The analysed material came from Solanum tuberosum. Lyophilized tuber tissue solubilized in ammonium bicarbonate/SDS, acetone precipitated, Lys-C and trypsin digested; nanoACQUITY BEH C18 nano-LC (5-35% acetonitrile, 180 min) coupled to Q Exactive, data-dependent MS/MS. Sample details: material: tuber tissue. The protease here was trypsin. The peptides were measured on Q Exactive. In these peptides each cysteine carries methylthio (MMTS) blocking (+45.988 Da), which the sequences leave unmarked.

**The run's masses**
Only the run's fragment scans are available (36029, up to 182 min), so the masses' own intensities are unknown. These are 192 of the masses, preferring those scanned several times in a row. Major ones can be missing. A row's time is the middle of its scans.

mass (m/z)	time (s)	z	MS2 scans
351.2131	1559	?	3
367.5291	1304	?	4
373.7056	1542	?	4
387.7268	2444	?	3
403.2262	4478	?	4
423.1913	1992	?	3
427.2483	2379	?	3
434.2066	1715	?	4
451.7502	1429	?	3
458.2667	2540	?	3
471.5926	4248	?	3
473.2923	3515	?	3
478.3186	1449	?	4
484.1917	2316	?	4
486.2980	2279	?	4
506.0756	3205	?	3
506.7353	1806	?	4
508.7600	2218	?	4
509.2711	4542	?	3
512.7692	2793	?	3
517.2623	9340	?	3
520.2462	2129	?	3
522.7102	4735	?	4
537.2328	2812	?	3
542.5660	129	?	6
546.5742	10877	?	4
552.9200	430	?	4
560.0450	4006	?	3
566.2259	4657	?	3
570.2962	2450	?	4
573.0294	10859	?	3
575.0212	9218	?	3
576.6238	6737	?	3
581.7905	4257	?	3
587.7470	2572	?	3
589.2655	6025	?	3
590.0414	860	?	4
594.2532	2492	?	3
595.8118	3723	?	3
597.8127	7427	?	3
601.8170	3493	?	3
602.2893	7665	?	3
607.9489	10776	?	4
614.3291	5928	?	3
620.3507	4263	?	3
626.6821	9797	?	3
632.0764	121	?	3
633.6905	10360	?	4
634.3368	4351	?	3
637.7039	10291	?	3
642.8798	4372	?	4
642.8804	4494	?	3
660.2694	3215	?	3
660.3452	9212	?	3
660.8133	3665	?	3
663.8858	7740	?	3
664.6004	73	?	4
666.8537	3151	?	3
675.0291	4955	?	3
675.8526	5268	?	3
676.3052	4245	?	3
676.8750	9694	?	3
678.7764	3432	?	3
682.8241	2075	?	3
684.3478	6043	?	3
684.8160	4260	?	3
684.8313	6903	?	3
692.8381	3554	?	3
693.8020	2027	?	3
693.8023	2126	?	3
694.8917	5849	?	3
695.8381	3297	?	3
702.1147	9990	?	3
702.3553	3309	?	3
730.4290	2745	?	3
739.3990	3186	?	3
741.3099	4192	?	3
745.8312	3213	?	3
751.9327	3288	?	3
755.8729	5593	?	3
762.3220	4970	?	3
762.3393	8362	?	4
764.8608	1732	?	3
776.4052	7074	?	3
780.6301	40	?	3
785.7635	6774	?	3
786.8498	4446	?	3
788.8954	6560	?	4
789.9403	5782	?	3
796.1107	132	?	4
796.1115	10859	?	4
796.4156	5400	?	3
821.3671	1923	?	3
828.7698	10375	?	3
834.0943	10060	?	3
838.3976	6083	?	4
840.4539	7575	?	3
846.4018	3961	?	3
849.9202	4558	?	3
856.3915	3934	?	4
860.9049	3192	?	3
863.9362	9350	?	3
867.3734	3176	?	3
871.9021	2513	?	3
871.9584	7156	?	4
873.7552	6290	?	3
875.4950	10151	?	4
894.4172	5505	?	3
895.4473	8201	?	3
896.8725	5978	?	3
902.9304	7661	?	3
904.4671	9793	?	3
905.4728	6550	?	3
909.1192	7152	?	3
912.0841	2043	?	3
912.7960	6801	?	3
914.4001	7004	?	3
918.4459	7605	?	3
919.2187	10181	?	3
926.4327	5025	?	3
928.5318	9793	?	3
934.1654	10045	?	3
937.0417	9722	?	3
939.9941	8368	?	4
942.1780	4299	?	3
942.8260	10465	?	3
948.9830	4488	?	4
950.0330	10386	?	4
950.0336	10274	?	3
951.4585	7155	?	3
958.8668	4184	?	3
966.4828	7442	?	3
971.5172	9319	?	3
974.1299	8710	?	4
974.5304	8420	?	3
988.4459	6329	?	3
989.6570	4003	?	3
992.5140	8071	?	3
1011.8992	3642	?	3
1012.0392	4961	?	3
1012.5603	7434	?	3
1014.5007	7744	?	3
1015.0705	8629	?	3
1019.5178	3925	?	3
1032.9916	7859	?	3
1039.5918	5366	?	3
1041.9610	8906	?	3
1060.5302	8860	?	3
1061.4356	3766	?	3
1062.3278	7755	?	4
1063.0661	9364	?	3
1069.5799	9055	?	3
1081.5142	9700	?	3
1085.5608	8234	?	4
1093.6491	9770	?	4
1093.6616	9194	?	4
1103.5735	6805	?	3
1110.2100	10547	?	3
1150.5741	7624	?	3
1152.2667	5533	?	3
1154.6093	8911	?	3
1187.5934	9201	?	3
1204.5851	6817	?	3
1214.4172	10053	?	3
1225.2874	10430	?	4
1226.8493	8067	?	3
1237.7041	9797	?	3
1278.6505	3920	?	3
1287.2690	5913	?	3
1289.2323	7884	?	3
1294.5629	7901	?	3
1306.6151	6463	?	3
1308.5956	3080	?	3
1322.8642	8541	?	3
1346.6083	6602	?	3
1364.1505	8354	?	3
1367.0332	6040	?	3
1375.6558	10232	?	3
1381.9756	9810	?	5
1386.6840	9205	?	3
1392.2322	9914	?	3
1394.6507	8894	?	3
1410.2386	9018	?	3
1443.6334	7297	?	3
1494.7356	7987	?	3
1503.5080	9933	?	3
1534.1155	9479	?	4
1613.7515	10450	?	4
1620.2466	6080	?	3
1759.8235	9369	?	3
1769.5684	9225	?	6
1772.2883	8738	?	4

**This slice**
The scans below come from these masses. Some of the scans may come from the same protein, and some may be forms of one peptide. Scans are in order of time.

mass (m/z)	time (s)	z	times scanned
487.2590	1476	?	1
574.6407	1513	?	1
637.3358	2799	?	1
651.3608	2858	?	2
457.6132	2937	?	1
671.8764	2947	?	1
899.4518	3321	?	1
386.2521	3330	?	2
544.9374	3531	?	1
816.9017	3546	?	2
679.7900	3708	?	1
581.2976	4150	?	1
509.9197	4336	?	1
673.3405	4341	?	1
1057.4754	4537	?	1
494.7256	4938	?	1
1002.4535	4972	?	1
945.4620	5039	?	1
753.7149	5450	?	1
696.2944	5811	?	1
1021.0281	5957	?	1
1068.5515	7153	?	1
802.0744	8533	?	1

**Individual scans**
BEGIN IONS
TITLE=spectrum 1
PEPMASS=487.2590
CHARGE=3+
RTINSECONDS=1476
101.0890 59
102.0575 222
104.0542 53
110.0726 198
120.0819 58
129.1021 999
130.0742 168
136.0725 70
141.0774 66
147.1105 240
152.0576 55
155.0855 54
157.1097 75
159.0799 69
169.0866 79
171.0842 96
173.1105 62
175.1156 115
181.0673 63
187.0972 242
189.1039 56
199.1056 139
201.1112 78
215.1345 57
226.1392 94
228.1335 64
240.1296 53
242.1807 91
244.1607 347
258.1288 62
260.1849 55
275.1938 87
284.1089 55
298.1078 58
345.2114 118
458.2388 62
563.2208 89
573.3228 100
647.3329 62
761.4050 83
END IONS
Fragment assignments:
- 147.11: y(1) +K
- 761.41: y(6)
- 129.10: y(1)-H2O
Likeliest peptide: LKEGEAADEELKK
Estimated probability: 0.60
Source protein: W2 domain-containing protein (KY290_016732, A0ABQ7VAX4), if the peptide is right

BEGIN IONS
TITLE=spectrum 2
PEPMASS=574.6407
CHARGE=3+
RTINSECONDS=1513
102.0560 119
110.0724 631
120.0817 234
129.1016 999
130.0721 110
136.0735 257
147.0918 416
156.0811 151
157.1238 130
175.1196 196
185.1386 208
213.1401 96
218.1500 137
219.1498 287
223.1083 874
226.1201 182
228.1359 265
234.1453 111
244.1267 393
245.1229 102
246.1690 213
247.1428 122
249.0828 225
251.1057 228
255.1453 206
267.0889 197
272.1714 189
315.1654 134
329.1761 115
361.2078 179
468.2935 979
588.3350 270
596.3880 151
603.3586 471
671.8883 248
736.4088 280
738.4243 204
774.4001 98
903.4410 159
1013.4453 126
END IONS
Fragment assignments:
- 175.12: y(1) +R
- 272.17: y(2) +P
- 468.29: y(4) +PV
- 596.39: y(5) +K
- 603.36: y(10)++
- 671.89: y(11)++ +H
- 736.41: y(12)++ +E
- 251.11: b(2) +SY
- 1013.45: b(8)
- 774.40: b(13)++
- 255.15: y(2)-NH3
- 223.11: a(2)
- 738.42: int. PRNELK
- 102.06: E immonium
- 110.07: H immonium
- 136.07: Y immonium
Likeliest peptide: SYEHPRNELKPVPR
Estimated probability: 0.99
Source protein: DUF3700 domain-containing protein (KY290_011895, A0ABQ7W1Y2)

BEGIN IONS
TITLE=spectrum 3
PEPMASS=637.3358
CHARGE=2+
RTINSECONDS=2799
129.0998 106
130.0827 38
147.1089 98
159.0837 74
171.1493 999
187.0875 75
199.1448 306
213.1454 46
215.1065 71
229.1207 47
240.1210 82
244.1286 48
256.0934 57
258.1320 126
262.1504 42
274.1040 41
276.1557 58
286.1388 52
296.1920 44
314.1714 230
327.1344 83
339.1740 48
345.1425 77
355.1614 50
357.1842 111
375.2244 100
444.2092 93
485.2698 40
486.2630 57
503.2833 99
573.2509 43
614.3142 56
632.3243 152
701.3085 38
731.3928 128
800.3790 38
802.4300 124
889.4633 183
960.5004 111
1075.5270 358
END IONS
Fragment assignments:
- 276.16: y(2) +EK
- 375.22: y(3) +V
- 503.28: y(4) +Q
- 632.32: y(5) +E
- 731.39: y(6) +V
- 802.43: y(7) +A
- 889.46: y(8) +S
- 960.50: y(9) +A
- 1075.53: y(10) +D
- 199.14: b(2) +VV
- 314.17: b(3) +D
- 485.27: y(4)-H2O
- 614.31: y(5)-H2O
- 171.15: a(2)
- 229.12: int. VE
- 256.09: int. DAS-H2O
- 274.10: int. DAS
- 286.14: int. VDA
- 345.14: int. DASA
Likeliest peptide: VVDASAVEQVEK
Estimated probability: 0.99
Source protein: Induced stolon tip protein (KY290_025664, A0ABQ7UVX4)

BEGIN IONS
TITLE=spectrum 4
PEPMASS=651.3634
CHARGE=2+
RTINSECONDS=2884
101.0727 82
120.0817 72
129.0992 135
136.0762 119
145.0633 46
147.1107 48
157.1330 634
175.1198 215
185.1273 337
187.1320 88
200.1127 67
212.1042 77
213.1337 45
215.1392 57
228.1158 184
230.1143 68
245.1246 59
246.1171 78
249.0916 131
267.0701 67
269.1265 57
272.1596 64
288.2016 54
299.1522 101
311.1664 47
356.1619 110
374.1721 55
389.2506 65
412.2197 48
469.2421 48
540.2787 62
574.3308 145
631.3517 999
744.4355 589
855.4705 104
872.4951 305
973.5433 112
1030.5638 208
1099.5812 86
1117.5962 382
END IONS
Fragment assignments:
- 175.12: y(1) +R
- 288.20: y(2) +I
- 389.25: y(3) +T
- 574.33: y(5) +GQ
- 631.35: y(6) +G
- 744.44: y(7) +L
- 872.50: y(8) +Q
- 973.54: y(9) +T
- 1030.56: y(10) +G
- 1117.60: y(11) +S
- 185.13: b(2) +AL
- 272.16: b(3) +S
- 855.47: y(8)-NH3
- 1099.58: y(11)-H2O
- 412.22: b(5)-H2O
- 540.28: b(6)-H2O
- 157.13: a(2)
- 212.10: int. TQ-H2O
- 215.14: int. TI
- 230.11: int. TQ
Likeliest peptide: ALSGTQLGGQTIR
Estimated probability: 0.99
Source protein: RRM domain-containing protein (KY290_019582, A0ABQ7VIS6)

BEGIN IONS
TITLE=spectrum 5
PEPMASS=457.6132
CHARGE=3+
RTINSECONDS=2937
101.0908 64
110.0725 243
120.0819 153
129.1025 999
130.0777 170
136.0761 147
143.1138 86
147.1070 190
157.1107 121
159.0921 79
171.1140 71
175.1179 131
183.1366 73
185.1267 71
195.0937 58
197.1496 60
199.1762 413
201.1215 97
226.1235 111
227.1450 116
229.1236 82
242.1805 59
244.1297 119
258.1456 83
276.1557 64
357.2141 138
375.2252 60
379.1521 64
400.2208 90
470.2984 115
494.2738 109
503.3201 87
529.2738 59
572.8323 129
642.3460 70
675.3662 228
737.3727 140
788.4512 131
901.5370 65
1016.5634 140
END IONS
Fragment assignments:
- 276.16: y(2) +EK
- 375.23: y(3) +V
- 503.32: y(4) +K
- 675.37: y(6) +GD
- 788.45: y(7) +L
- 901.54: y(8) +I
- 1016.56: y(9) +D
- 572.83: y(10)++ +K
- 470.30: b(4)
- 129.10: y(1)-H2O
- 258.15: y(2)-H2O
- 357.21: y(3)-H2O
- 400.22: int. GDKV
Likeliest peptide: IIKDILGDKVEK
Estimated probability: 0.99
Source protein: Histidine kinase/HSP90-like ATPase domain-containing protein (KY290_019863, A0ABQ7VI81)

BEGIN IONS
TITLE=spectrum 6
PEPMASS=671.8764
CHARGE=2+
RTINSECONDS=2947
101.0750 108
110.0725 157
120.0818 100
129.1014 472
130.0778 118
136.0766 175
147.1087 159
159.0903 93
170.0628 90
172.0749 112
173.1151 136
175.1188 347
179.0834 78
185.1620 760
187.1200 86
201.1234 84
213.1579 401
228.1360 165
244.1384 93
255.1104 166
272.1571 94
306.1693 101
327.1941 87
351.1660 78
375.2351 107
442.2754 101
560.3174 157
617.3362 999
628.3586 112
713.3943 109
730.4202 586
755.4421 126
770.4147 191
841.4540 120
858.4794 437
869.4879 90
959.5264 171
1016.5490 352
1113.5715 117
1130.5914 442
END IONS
Fragment assignments:
- 175.12: y(1) +R
- 375.24: y(3) +SI
- 560.32: y(5) +GQ
- 617.34: y(6) +G
- 730.42: y(7) +L
- 858.48: y(8) +Q
- 959.53: y(9) +T
- 1016.55: y(10) +G
- 1130.59: y(11) +N
- 213.16: b(2) +VL
- 713.39: y(7)-NH3
- 841.45: y(8)-NH3
- 1113.57: y(11)-NH3
- 185.16: a(2)
- 201.12: int. SI
- 228.14: int. LN
Likeliest peptide: VLNGTQLGGQSIR
Estimated probability: 0.99
Source protein: a variant or close relative of RRM domain-containing protein (KY290_019582, A0ABQ7VIS6)

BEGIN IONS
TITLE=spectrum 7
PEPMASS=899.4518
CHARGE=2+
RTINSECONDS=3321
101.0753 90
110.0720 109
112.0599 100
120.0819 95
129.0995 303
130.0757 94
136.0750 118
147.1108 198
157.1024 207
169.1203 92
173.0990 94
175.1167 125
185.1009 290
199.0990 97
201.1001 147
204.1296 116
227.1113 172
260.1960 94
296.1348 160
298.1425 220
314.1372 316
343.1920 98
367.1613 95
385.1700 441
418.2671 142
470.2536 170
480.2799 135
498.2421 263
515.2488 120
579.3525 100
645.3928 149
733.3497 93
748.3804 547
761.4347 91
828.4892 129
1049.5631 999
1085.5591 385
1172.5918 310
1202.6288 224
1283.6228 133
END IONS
Fragment assignments:
- 147.11: y(1) +K
- 260.20: y(2) +L
- 418.27: y(4) +SA
- 645.39: y(7) +GAV
- 1085.56: y(11)
- 1172.59: y(12) +S
- 314.14: b(3) +SPE
- 385.17: b(4) +A
- 1283.62: y(13)-NH3
- 367.16: b(4)-H2O
- 298.14: int. PEA
Likeliest peptide: SPEALQSPNNDGAVSALK
Estimated probability: 0.90
Source protein: DUF3700 domain-containing protein (KY290_011895, A0ABQ7W1Y2)

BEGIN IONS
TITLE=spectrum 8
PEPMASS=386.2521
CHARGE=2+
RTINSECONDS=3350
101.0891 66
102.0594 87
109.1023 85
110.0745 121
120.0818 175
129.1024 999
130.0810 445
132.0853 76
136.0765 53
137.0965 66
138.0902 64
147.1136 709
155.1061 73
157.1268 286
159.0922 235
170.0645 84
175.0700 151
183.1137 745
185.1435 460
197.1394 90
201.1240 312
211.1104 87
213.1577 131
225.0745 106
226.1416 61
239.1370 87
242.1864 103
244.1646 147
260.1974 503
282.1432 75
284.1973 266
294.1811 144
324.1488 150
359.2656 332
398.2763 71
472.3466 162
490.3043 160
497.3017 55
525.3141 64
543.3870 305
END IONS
Fragment assignments:
- 147.11: y(1) +K
- 260.20: y(2) +L
- 359.27: y(3) +V
- 472.35: y(4) +L
- 543.39: y(5) +A
- 129.10: y(1)-H2O
- 242.19: y(2)-H2O
- 211.11: b(2)-H2O
- 282.14: b(3)-H2O
- 201.12: a(2)
- 284.20: int. VAL
Likeliest peptide: EVALVLK
Estimated probability: 0.95
Source protein: W2 domain-containing protein (KY290_016732, A0ABQ7VAX4)

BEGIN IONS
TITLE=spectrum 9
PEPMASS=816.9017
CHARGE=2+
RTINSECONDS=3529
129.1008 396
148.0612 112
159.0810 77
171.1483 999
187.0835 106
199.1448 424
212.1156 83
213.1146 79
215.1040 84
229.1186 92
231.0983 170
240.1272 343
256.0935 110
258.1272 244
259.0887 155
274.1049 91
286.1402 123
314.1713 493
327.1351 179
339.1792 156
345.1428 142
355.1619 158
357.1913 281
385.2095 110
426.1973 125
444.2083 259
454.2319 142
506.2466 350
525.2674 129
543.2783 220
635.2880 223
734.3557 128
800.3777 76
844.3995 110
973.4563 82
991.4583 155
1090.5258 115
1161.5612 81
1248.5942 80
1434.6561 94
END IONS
Against scan 3, this peptide measures about 359.13 Da heavier. Shared peaks include that scan's b(2) and b(3). Moved by the same mass: scan 3's y(2) to 635.29 (y(5) here), y(3) to 734.36 (y(6) here), y(5) to 991.46 (y(8) here), y(6) to 1090.53 (y(9) here), y(7) to 1161.56 (y(10) here).
Fragment assignments:
- 148.06: y(1) +E
- 506.25: y(4) +KTE
- 635.29: y(5) +E
- 734.36: y(6) +V
- 991.46: y(8) +EQ
- 1090.53: y(9) +V
- 1161.56: y(10) +A
- 1248.59: y(11) +S
- 1434.66: y(13) +DA
- 199.14: b(2) +VV
- 314.17: b(3) +D
- 385.21: b(4) +A
- 543.28: b(6) +SA
- 844.40: y(7)-H2O
- 973.46: y(8)-H2O
- 454.23: b(5)-H2O
- 525.27: b(6)-H2O
- 171.15: a(2)
- 215.10: int. VD
- 229.12: int. VE
- 231.10: int. TE
- 256.09: int. DAS-H2O
- 274.10: int. DAS
- 286.14: int. VDA
- 345.14: int. DASA
Likeliest peptide: VVDASAVEQVEKTEE
Estimated probability: 0.99
Source protein: Induced stolon tip protein (KY290_025664, A0ABQ7UVX4)

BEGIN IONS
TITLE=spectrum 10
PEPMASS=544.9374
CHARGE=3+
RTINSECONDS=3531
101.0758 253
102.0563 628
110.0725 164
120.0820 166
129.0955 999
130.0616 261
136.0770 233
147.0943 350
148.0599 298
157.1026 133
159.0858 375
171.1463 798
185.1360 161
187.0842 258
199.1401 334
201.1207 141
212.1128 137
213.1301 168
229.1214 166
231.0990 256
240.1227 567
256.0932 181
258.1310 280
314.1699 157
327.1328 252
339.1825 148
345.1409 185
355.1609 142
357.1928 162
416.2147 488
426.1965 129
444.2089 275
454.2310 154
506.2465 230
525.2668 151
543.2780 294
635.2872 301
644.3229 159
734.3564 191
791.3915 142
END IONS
Same neutral mass as scan 9, at another charge and at about the same time. Shared peaks include scan 9's b(2), b(3), b(6), y(1), y(4), y(5) and y(6).
Fragment assignments:
- 148.06: y(1) +E
- 506.25: y(4) +KTE
- 635.29: y(5) +E
- 734.36: y(6) +V
- 199.14: b(2) +VV
- 314.17: b(3) +D
- 543.28: b(6) +ASA
- 454.23: b(5)-H2O
- 525.27: b(6)-H2O
- 171.15: a(2)
- 345.14: int. DASA
- 102.06: E immonium
Likeliest peptide: VVDASAVEQVEKTEE
Estimated probability: 0.99
Source protein: Induced stolon tip protein (KY290_025664, A0ABQ7UVX4)

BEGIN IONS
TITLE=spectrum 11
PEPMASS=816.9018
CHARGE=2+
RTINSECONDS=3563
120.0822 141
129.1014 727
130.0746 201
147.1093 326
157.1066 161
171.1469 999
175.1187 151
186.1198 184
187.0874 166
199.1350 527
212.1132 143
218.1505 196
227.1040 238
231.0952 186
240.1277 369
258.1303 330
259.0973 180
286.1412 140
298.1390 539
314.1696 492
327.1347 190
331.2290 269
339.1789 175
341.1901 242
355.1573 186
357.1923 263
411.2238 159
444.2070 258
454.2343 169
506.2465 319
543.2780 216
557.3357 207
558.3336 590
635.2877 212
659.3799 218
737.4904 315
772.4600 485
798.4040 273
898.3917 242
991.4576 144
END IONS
The same precursor as scan 9. The peaks in common include that scan's b(3), b(6), y(4), y(5) and y(8).
Fragment assignments:
- 506.25: y(4)
- 635.29: y(5) +E
- 991.46: y(8) +EQV
- 314.17: b(3) +VVD
- 543.28: b(6) +ASA
- 454.23: b(5)-H2O
- 171.15: a(2)
- 286.14: int. VDA
Likeliest peptide: VVDASAVEQVEKTEE
Estimated probability: 0.90
Source protein: Induced stolon tip protein (KY290_025664, A0ABQ7UVX4)

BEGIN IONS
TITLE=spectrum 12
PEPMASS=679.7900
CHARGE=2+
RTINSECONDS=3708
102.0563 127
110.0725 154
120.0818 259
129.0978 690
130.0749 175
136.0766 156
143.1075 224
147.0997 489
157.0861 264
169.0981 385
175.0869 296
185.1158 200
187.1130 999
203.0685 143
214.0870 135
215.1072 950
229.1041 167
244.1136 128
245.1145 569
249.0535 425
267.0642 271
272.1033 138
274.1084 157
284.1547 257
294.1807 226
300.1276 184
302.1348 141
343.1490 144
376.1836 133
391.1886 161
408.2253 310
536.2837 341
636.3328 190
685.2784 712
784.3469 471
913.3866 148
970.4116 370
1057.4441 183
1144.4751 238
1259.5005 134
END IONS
Fragment assignments:
- 294.18: y(2) +FK
- 408.23: y(3) +N
- 536.28: y(5) +GA
- 685.28: y(6) +C
- 784.35: y(7) +V
- 913.39: y(8) +E
- 970.41: y(9) +G
- 1057.44: y(10) +S
- 1144.48: y(11) +S
- 1259.50: y(12) +D
- 302.13: b(3) +VDS
- 102.06: E immonium
- 120.08: F immonium
Likeliest peptide: VDSSGEVCGANFK
Estimated probability: 0.99
Source protein: DUF3700 domain-containing protein (KY290_011895, A0ABQ7W1Y2)

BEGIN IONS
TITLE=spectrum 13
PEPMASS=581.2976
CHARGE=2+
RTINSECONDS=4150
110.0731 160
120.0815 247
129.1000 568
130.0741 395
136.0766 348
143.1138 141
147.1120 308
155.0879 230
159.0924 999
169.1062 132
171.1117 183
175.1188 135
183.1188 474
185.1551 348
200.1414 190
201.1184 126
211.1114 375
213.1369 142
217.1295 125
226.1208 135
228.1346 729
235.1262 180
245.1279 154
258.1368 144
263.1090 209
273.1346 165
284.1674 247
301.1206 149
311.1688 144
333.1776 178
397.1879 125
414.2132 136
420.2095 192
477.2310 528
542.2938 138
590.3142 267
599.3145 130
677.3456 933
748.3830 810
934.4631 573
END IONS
Fragment assignments:
- 147.11: y(1) +K
- 333.18: y(3) +GE
- 420.21: y(4) +S
- 477.23: y(5) +G
- 590.31: y(6) +L
- 677.35: y(7) +S
- 748.38: y(8) +A
- 934.46: y(9) +W
- 228.13: b(2) +LN
- 414.21: b(3) +W
- 397.19: b(3)-NH3
- 200.14: a(2)
- 171.11: int. LG
- 159.09: W immonium
Likeliest peptide: LNWASLGSGEK
Estimated probability: 0.99
Source protein: RRM domain-containing protein (KY290_019582, A0ABQ7VIS6)

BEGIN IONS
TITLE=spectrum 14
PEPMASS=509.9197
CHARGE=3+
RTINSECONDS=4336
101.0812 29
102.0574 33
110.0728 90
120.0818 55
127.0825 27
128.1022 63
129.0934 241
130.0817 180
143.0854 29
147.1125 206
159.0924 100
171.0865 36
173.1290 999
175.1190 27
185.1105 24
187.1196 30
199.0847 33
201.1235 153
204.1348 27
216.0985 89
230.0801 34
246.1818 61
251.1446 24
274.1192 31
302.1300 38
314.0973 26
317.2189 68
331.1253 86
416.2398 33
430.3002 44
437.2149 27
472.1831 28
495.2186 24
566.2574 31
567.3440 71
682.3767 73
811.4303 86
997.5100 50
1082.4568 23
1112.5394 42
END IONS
Fragment assignments:
- 147.11: y(1) +K
- 246.18: y(2) +V
- 317.22: y(3) +A
- 430.30: y(4) +L
- 811.43: y(7) +EDH
- 997.51: y(8) +W
- 1112.54: y(9) +D
- 201.12: b(2) +SL
- 173.13: a(2)
- 216.10: int. TN
- 331.13: int. TND
- 437.21: int. DHLA
- 495.22: int. EDHL
- 110.07: H immonium
- 159.09: W immonium
Likeliest peptide: SLTNDWEDHLAVK
Estimated probability: 0.99
Source protein: Histidine kinase/HSP90-like ATPase domain-containing protein (KY290_019863, A0ABQ7VI81)

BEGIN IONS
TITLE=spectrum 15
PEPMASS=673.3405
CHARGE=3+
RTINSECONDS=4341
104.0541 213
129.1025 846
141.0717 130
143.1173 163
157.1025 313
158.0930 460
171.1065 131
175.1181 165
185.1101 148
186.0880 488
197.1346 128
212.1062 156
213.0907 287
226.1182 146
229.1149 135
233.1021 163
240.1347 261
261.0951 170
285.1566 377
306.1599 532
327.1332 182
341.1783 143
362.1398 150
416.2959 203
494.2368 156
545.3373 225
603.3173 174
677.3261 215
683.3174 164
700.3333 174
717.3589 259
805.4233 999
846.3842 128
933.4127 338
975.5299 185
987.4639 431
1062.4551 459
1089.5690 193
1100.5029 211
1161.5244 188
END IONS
Fragment assignments:
- 416.30: y(3) +LRK
- 545.34: y(4) +E
- 805.42: y(6) +ME
- 975.53: y(8) +GI
- 1089.57: y(9) +N
- 603.32: b(5)
- 717.36: b(6) +N
- 1100.50: b(10)
- 129.10: y(1)-H2O
- 700.33: b(6)-NH3
- 285.16: int. NGI
- 362.14: int. TME
- 104.05: M immonium
Likeliest peptide: KTMEINPDNGIMEELRK
Estimated probability: 0.99
Source protein: Histidine kinase/HSP90-like ATPase domain-containing protein (KY290_019863, A0ABQ7VI81)

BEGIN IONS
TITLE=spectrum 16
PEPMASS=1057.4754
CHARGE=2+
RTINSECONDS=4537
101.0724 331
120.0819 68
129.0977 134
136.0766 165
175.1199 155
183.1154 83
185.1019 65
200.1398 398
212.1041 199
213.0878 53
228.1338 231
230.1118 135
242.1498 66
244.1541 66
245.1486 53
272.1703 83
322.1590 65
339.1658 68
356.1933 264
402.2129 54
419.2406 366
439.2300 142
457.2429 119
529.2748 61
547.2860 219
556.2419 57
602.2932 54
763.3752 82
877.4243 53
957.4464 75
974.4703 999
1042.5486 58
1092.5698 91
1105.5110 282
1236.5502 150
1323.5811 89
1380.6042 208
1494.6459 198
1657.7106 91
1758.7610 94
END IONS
Fragment assignments:
- 175.12: y(1) +R
- 419.24: y(3) +PF
- 763.38: y(6) +SEQ
- 877.42: y(7) +N
- 974.47: y(8) +P
- 1105.51: y(9) +M
- 1236.55: y(10) +M
- 1323.58: y(11) +S
- 1380.60: y(12) +G
- 1494.65: y(13) +N
- 1657.71: y(14) +Y
- 1758.76: y(15) +T
- 228.13: b(2) +NL
- 356.19: b(3) +Q
- 457.24: b(4) +T
- 402.21: y(3)-NH3
- 957.45: y(8)-NH3
- 339.17: b(3)-NH3
- 439.23: b(4)-H2O
- 602.29: b(5)-H2O
- 200.14: a(2)
- 212.10: int. PN
- 230.11: int. QT
- 242.15: int. LQ
- 101.07: Q immonium
- 120.08: F immonium
- 136.08: Y immonium
Likeliest peptide: NLQTYNGSMMPNSEQPFR
Estimated probability: 0.99
Source protein: RRM domain-containing protein (KY290_019582, A0ABQ7VIS6)

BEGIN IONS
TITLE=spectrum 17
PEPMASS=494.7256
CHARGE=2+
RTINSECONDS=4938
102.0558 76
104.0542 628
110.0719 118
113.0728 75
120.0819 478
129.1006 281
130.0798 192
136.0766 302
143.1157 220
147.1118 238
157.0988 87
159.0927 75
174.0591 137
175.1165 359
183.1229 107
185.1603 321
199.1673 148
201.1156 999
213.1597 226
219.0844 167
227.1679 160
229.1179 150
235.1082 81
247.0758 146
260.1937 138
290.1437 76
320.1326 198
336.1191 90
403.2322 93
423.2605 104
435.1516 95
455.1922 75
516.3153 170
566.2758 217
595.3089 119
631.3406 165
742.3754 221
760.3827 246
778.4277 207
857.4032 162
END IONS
Fragment assignments:
- 147.11: y(1) +K
- 260.19: y(2) +L
- 423.26: y(3) +Y
- 595.31: y(5) +GD
- 742.38: y(6) +F
- 857.40: y(7) +D
- 247.08: b(2) +MD
- 129.10: y(1)-H2O
- 336.12: int. GDY
- 435.15: int. DFGD
- 104.05: M immonium
- 120.08: F immonium
- 136.08: Y immonium
Likeliest peptide: MDFGDYLK
Estimated probability: 0.99
Source protein: O-glucosyltransferase 2 (LOC102580161, M1BAA5)

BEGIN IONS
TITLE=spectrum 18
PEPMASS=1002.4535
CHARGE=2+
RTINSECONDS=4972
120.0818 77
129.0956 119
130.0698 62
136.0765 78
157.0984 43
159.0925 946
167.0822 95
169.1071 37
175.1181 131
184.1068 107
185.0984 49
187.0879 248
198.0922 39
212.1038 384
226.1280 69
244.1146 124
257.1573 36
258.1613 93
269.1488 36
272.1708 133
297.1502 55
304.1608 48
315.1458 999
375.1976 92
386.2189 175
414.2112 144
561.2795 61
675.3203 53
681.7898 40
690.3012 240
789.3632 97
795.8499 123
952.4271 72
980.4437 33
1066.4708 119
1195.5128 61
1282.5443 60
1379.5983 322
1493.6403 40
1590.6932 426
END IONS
Fragment assignments:
- 175.12: y(1) +R
- 304.16: y(2) +E
- 375.20: y(3) +A
- 561.28: y(4) +W
- 675.32: y(5) +N
- 789.36: y(6) +N
- 952.43: y(7) +Y
- 1066.47: y(8) +N
- 1195.51: y(9) +E
- 1282.54: y(10) +S
- 1379.60: y(11) +P
- 690.30: y(11)++
- 1493.64: y(12) +N
- 1590.69: y(13) +P
- 795.85: y(13)++
- 315.15: b(3) +AGW
- 414.21: b(4) +V
- 681.79: y(11)-NH3++
- 386.22: a(4)
- 184.11: int. PN-CO
- 212.10: int. PN
- 136.08: Y immonium
- 159.09: W immonium
Likeliest peptide: AGWVPNPSENYNNWAER
Estimated probability: 0.99
Source protein: Protein DETOXIFICATION (KY290_006468, A0ABQ7WH32)

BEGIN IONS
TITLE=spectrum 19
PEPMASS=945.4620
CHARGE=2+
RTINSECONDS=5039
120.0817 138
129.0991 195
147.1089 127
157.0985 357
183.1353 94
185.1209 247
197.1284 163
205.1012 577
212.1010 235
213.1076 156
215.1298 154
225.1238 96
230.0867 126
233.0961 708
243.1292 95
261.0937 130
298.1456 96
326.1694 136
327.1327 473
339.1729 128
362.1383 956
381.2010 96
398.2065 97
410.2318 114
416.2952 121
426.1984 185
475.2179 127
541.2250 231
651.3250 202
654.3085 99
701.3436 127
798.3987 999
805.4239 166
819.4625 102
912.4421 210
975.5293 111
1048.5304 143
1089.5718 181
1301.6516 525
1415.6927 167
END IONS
Relative to scan 15, this peptide measures about 128.09 Da lighter. Recurring here: that scan's y(3), y(6), y(8) and y(9). Moved by the same mass: scan 15's b(5) to 475.22 (b(4) here).
Fragment assignments:
- 416.30: y(3) +LRK
- 805.42: y(6) +MEE
- 975.53: y(8) +GI
- 1089.57: y(9) +N
- 1301.65: y(11) +PD
- 651.33: y(11)++
- 1415.69: y(12) +N
- 233.10: b(2) +TM
- 362.14: b(3) +E
- 475.22: b(4) +I
- 205.10: a(2)
- 212.10: int. NP
- 327.13: int. NPD
Likeliest peptide: TMEINPDNGIMEELRK
Estimated probability: 0.99
Source protein: Histidine kinase/HSP90-like ATPase domain-containing protein (KY290_019863, A0ABQ7VI81)

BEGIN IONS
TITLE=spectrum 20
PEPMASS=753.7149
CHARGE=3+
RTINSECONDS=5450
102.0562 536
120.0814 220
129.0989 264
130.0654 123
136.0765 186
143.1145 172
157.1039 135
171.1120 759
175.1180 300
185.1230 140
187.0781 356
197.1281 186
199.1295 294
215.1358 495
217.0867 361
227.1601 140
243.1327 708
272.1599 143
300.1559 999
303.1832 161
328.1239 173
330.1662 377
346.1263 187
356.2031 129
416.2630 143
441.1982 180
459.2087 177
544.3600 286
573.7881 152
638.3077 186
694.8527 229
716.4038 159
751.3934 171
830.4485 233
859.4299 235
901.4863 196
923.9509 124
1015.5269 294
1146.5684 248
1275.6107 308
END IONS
Fragment assignments:
- 175.12: y(1) +R
- 416.26: y(3) +LQ
- 544.36: y(4) +K
- 716.40: y(6) +GD
- 830.45: y(7) +N
- 901.49: y(8) +A
- 1015.53: y(9) +N
- 1146.57: y(10) +M
- 573.79: y(10)++
- 1275.61: y(11) +E
- 638.31: y(11)++
- 694.85: y(12)++ +I
- 751.39: y(13)++ +L
- 859.43: y(15)++ +SE
- 923.95: y(16)++ +E
- 171.11: b(2) +LG
- 300.16: b(3) +E
- 272.16: a(3)
- 243.13: int. EL
- 330.17: int. LES
- 346.13: int. ESE
- 459.21: int. ELES
- 102.06: E immonium
Likeliest peptide: LGELESELIEMNANGDKLQR
Estimated probability: 0.99
Source protein: V-type proton ATPase subunit a (KY290_035483, A0ABQ7U6J8)

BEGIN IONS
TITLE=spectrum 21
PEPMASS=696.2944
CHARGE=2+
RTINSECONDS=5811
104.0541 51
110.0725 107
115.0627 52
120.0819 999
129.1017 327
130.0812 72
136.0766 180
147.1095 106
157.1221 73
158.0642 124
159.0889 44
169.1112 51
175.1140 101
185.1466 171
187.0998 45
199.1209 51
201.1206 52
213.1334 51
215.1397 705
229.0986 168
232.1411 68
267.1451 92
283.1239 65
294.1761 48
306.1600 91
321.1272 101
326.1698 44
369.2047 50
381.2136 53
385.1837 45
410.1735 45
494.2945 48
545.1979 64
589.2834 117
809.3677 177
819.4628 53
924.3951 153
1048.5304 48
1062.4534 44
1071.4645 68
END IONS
Fragment assignments:
- 232.14: y(2) +GR
- 589.28: y(5) +GYH
- 809.37: y(7) +GY
- 924.40: y(8) +D
- 1071.46: y(9) +F
- 321.13: b(2) +[Acetyl]-MF
- 410.17: int. FFD
- 104.05: M immonium
- 110.07: H immonium
- 120.08: F immonium
- 136.08: Y immonium
Likeliest peptide: [Acetyl]-MFFDGYGYHGR
Estimated probability: 0.99
Source protein: Uncharacterized protein (KY290_034944, A0ABQ7U6C2)

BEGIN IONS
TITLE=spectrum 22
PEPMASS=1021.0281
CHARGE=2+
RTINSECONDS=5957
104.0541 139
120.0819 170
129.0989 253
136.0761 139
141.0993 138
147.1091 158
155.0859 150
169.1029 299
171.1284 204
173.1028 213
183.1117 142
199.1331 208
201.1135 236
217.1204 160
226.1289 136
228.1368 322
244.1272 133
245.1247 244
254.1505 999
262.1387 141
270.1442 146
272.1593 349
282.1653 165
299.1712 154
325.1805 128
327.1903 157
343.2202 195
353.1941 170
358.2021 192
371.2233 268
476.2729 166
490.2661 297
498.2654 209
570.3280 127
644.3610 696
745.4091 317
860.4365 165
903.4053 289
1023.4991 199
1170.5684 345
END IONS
Fragment assignments:
- 262.14: y(2) +DK
- 476.27: y(4) +TL
- 644.36: y(6) +PA
- 745.41: y(7) +T
- 860.44: y(8) +D
- 1023.50: y(9) +Y
- 1170.57: y(10) +F
- 272.16: b(3) +ATV
- 371.22: b(4) +V
- 570.33: b(6) +QA
- 244.13: y(2)-H2O
- 358.20: y(3)-NH3
- 254.15: b(3)-H2O
- 270.14: int. TPA
- 299.17: int. VQA
- 120.08: F immonium
- 136.08: Y immonium
Likeliest peptide: ATVVQASTIFYDTPATLDK
Estimated probability: 0.99
Source protein: cyanoalanine nitrilase (KY290_008461, A0ABQ7W8Z4)

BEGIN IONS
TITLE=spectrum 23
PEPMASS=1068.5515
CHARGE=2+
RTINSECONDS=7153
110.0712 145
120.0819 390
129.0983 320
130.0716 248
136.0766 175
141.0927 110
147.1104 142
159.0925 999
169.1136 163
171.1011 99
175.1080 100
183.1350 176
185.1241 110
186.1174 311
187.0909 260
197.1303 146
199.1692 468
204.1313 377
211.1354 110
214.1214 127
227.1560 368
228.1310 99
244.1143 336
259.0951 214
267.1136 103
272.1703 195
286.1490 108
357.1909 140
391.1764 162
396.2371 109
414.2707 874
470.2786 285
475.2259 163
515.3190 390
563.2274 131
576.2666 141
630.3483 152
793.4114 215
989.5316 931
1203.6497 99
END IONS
Fragment assignments:
- 147.11: y(1) +K
- 204.13: y(2) +G
- 414.27: y(4) +PI
- 515.32: y(5) +T
- 630.35: y(6) +D
- 793.41: y(7) +Y
- 989.53: y(9) +PV
- 1203.65: y(11) +TI
- 470.28: b(4)
- 197.13: int. PV
- 357.19: int. IWG
- 391.18: int. WGF
- 576.27: int. PVYDT
- 120.08: F immonium
- 136.08: Y immonium
- 159.09: W immonium
Likeliest peptide: IIWGFGDGSTIPVYDTPIGK
Estimated probability: 0.90
Source protein: cyanoalanine nitrilase (KY290_008461, A0ABQ7W8Z4)

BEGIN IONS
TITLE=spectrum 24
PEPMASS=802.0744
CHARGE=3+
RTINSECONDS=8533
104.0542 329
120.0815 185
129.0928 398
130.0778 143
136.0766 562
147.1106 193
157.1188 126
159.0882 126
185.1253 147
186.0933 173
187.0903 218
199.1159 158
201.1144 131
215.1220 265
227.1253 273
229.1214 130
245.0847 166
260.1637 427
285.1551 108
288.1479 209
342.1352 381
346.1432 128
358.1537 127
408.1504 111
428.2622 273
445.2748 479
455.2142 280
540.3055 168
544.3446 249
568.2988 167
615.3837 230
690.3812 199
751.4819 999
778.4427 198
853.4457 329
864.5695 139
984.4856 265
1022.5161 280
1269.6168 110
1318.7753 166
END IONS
Fragment assignments:
- 147.11: y(1) +K
- 445.27: y(4) +GQL
- 544.34: y(5) +V
- 615.38: y(6) +A
- 778.44: y(7) +Y
- 1022.52: y(9) +DE
- 568.30: y(10)++ +I
- 690.38: b(6)
- 853.45: b(7) +Y
- 984.49: b(8) +M
- 1269.62: b(11) +VDA
- 285.16: int. VGQ
- 346.14: int. MVD
- 104.05: M immonium
- 136.08: Y immonium
Likeliest peptide: KGYEVLYMVDAIDEYAVGQLK
Estimated probability: 0.99
Source protein: Histidine kinase/HSP90-like ATPase domain-containing protein (KY290_019863, A0ABQ7VI81)

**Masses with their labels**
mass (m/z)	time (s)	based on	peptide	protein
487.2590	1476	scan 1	LKEGEAADEELKK (uncertain)	W2 domain-containing protein (A0ABQ7VAX4), if the peptide is right
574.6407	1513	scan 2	SYEHPRNELKPVPR	DUF3700 domain-containing protein (A0ABQ7W1Y2)
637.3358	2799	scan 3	VVDASAVEQVEK	Induced stolon tip protein (A0ABQ7UVX4)
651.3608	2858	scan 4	ALSGTQLGGQTIR	RRM domain-containing protein (A0ABQ7VIS6)
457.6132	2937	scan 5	IIKDILGDKVEK	Histidine kinase/HSP90-like ATPase domain-containing protein (A0ABQ7VI81)
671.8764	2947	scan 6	VLNGTQLGGQSIR	a variant or close relative of RRM domain-containing protein (A0ABQ7VIS6)
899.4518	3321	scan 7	SPEALQSPNNDGAVSALK	DUF3700 domain-containing protein (A0ABQ7W1Y2)
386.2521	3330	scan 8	EVALVLK	W2 domain-containing protein (A0ABQ7VAX4)
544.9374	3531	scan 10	VVDASAVEQVEKTEE	Induced stolon tip protein (A0ABQ7UVX4)
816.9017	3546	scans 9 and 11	VVDASAVEQVEKTEE	Induced stolon tip protein (A0ABQ7UVX4)
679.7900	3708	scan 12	VDSSGEVCGANFK	DUF3700 domain-containing protein (A0ABQ7W1Y2)
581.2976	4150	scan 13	LNWASLGSGEK	RRM domain-containing protein (A0ABQ7VIS6)
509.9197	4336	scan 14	SLTNDWEDHLAVK	Histidine kinase/HSP90-like ATPase domain-containing protein (A0ABQ7VI81)
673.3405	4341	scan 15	KTMEINPDNGIMEELRK	Histidine kinase/HSP90-like ATPase domain-containing protein (A0ABQ7VI81)
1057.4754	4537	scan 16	NLQTYNGSMMPNSEQPFR	RRM domain-containing protein (A0ABQ7VIS6)
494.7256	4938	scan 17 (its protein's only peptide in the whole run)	MDFGDYLK	O-glucosyltransferase 2 (M1BAA5) (rests on one peptide)
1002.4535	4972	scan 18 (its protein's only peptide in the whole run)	AGWVPNPSENYNNWAER	Protein DETOXIFICATION (A0ABQ7WH32) (rests on one peptide)
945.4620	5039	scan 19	TMEINPDNGIMEELRK	Histidine kinase/HSP90-like ATPase domain-containing protein (A0ABQ7VI81)
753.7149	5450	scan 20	LGELESELIEMNANGDKLQR	V-type proton ATPase subunit a (A0ABQ7U6J8)
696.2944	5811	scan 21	[Acetyl]-MFFDGYGYHGR	Uncharacterized protein (A0ABQ7U6C2)
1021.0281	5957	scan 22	ATVVQASTIFYDTPATLDK	cyanoalanine nitrilase (A0ABQ7W8Z4)
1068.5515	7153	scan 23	IIWGFGDGSTIPVYDTPIGK	cyanoalanine nitrilase (A0ABQ7W8Z4)
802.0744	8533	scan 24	KGYEVLYMVDAIDEYAVGQLK	Histidine kinase/HSP90-like ATPase domain-containing protein (A0ABQ7VI81)

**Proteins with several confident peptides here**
- Scans 2, 7 and 12: 3 peptides of DUF3700 domain-containing protein (KY290_011895, A0ABQ7W1Y2). These scans cover residues 12-29 and 200-226 of its 251 residues.
- Scans 3, 9, 10 and 11: 2 peptides of Induced stolon tip protein (KY290_025664, A0ABQ7UVX4). These scans cover residues 131-145 of its 145 residues.
- Scans 4, 6, 13 and 16: 4 peptides of RRM domain-containing protein (KY290_019582, A0ABQ7VIS6) or of its close relatives.
- Scans 5, 14, 15, 19 and 24: 5 peptides of Histidine kinase/HSP90-like ATPase domain-containing protein (KY290_019863, A0ABQ7VI81). These scans cover residues 291-303, 490-510, 551-562 and 609-625 of its 1505 residues.
- Scans 22 and 23: 2 peptides of cyanoalanine nitrilase (KY290_008461, A0ABQ7W8Z4). These scans cover residues 31-49 and 165-184 of its 351 residues.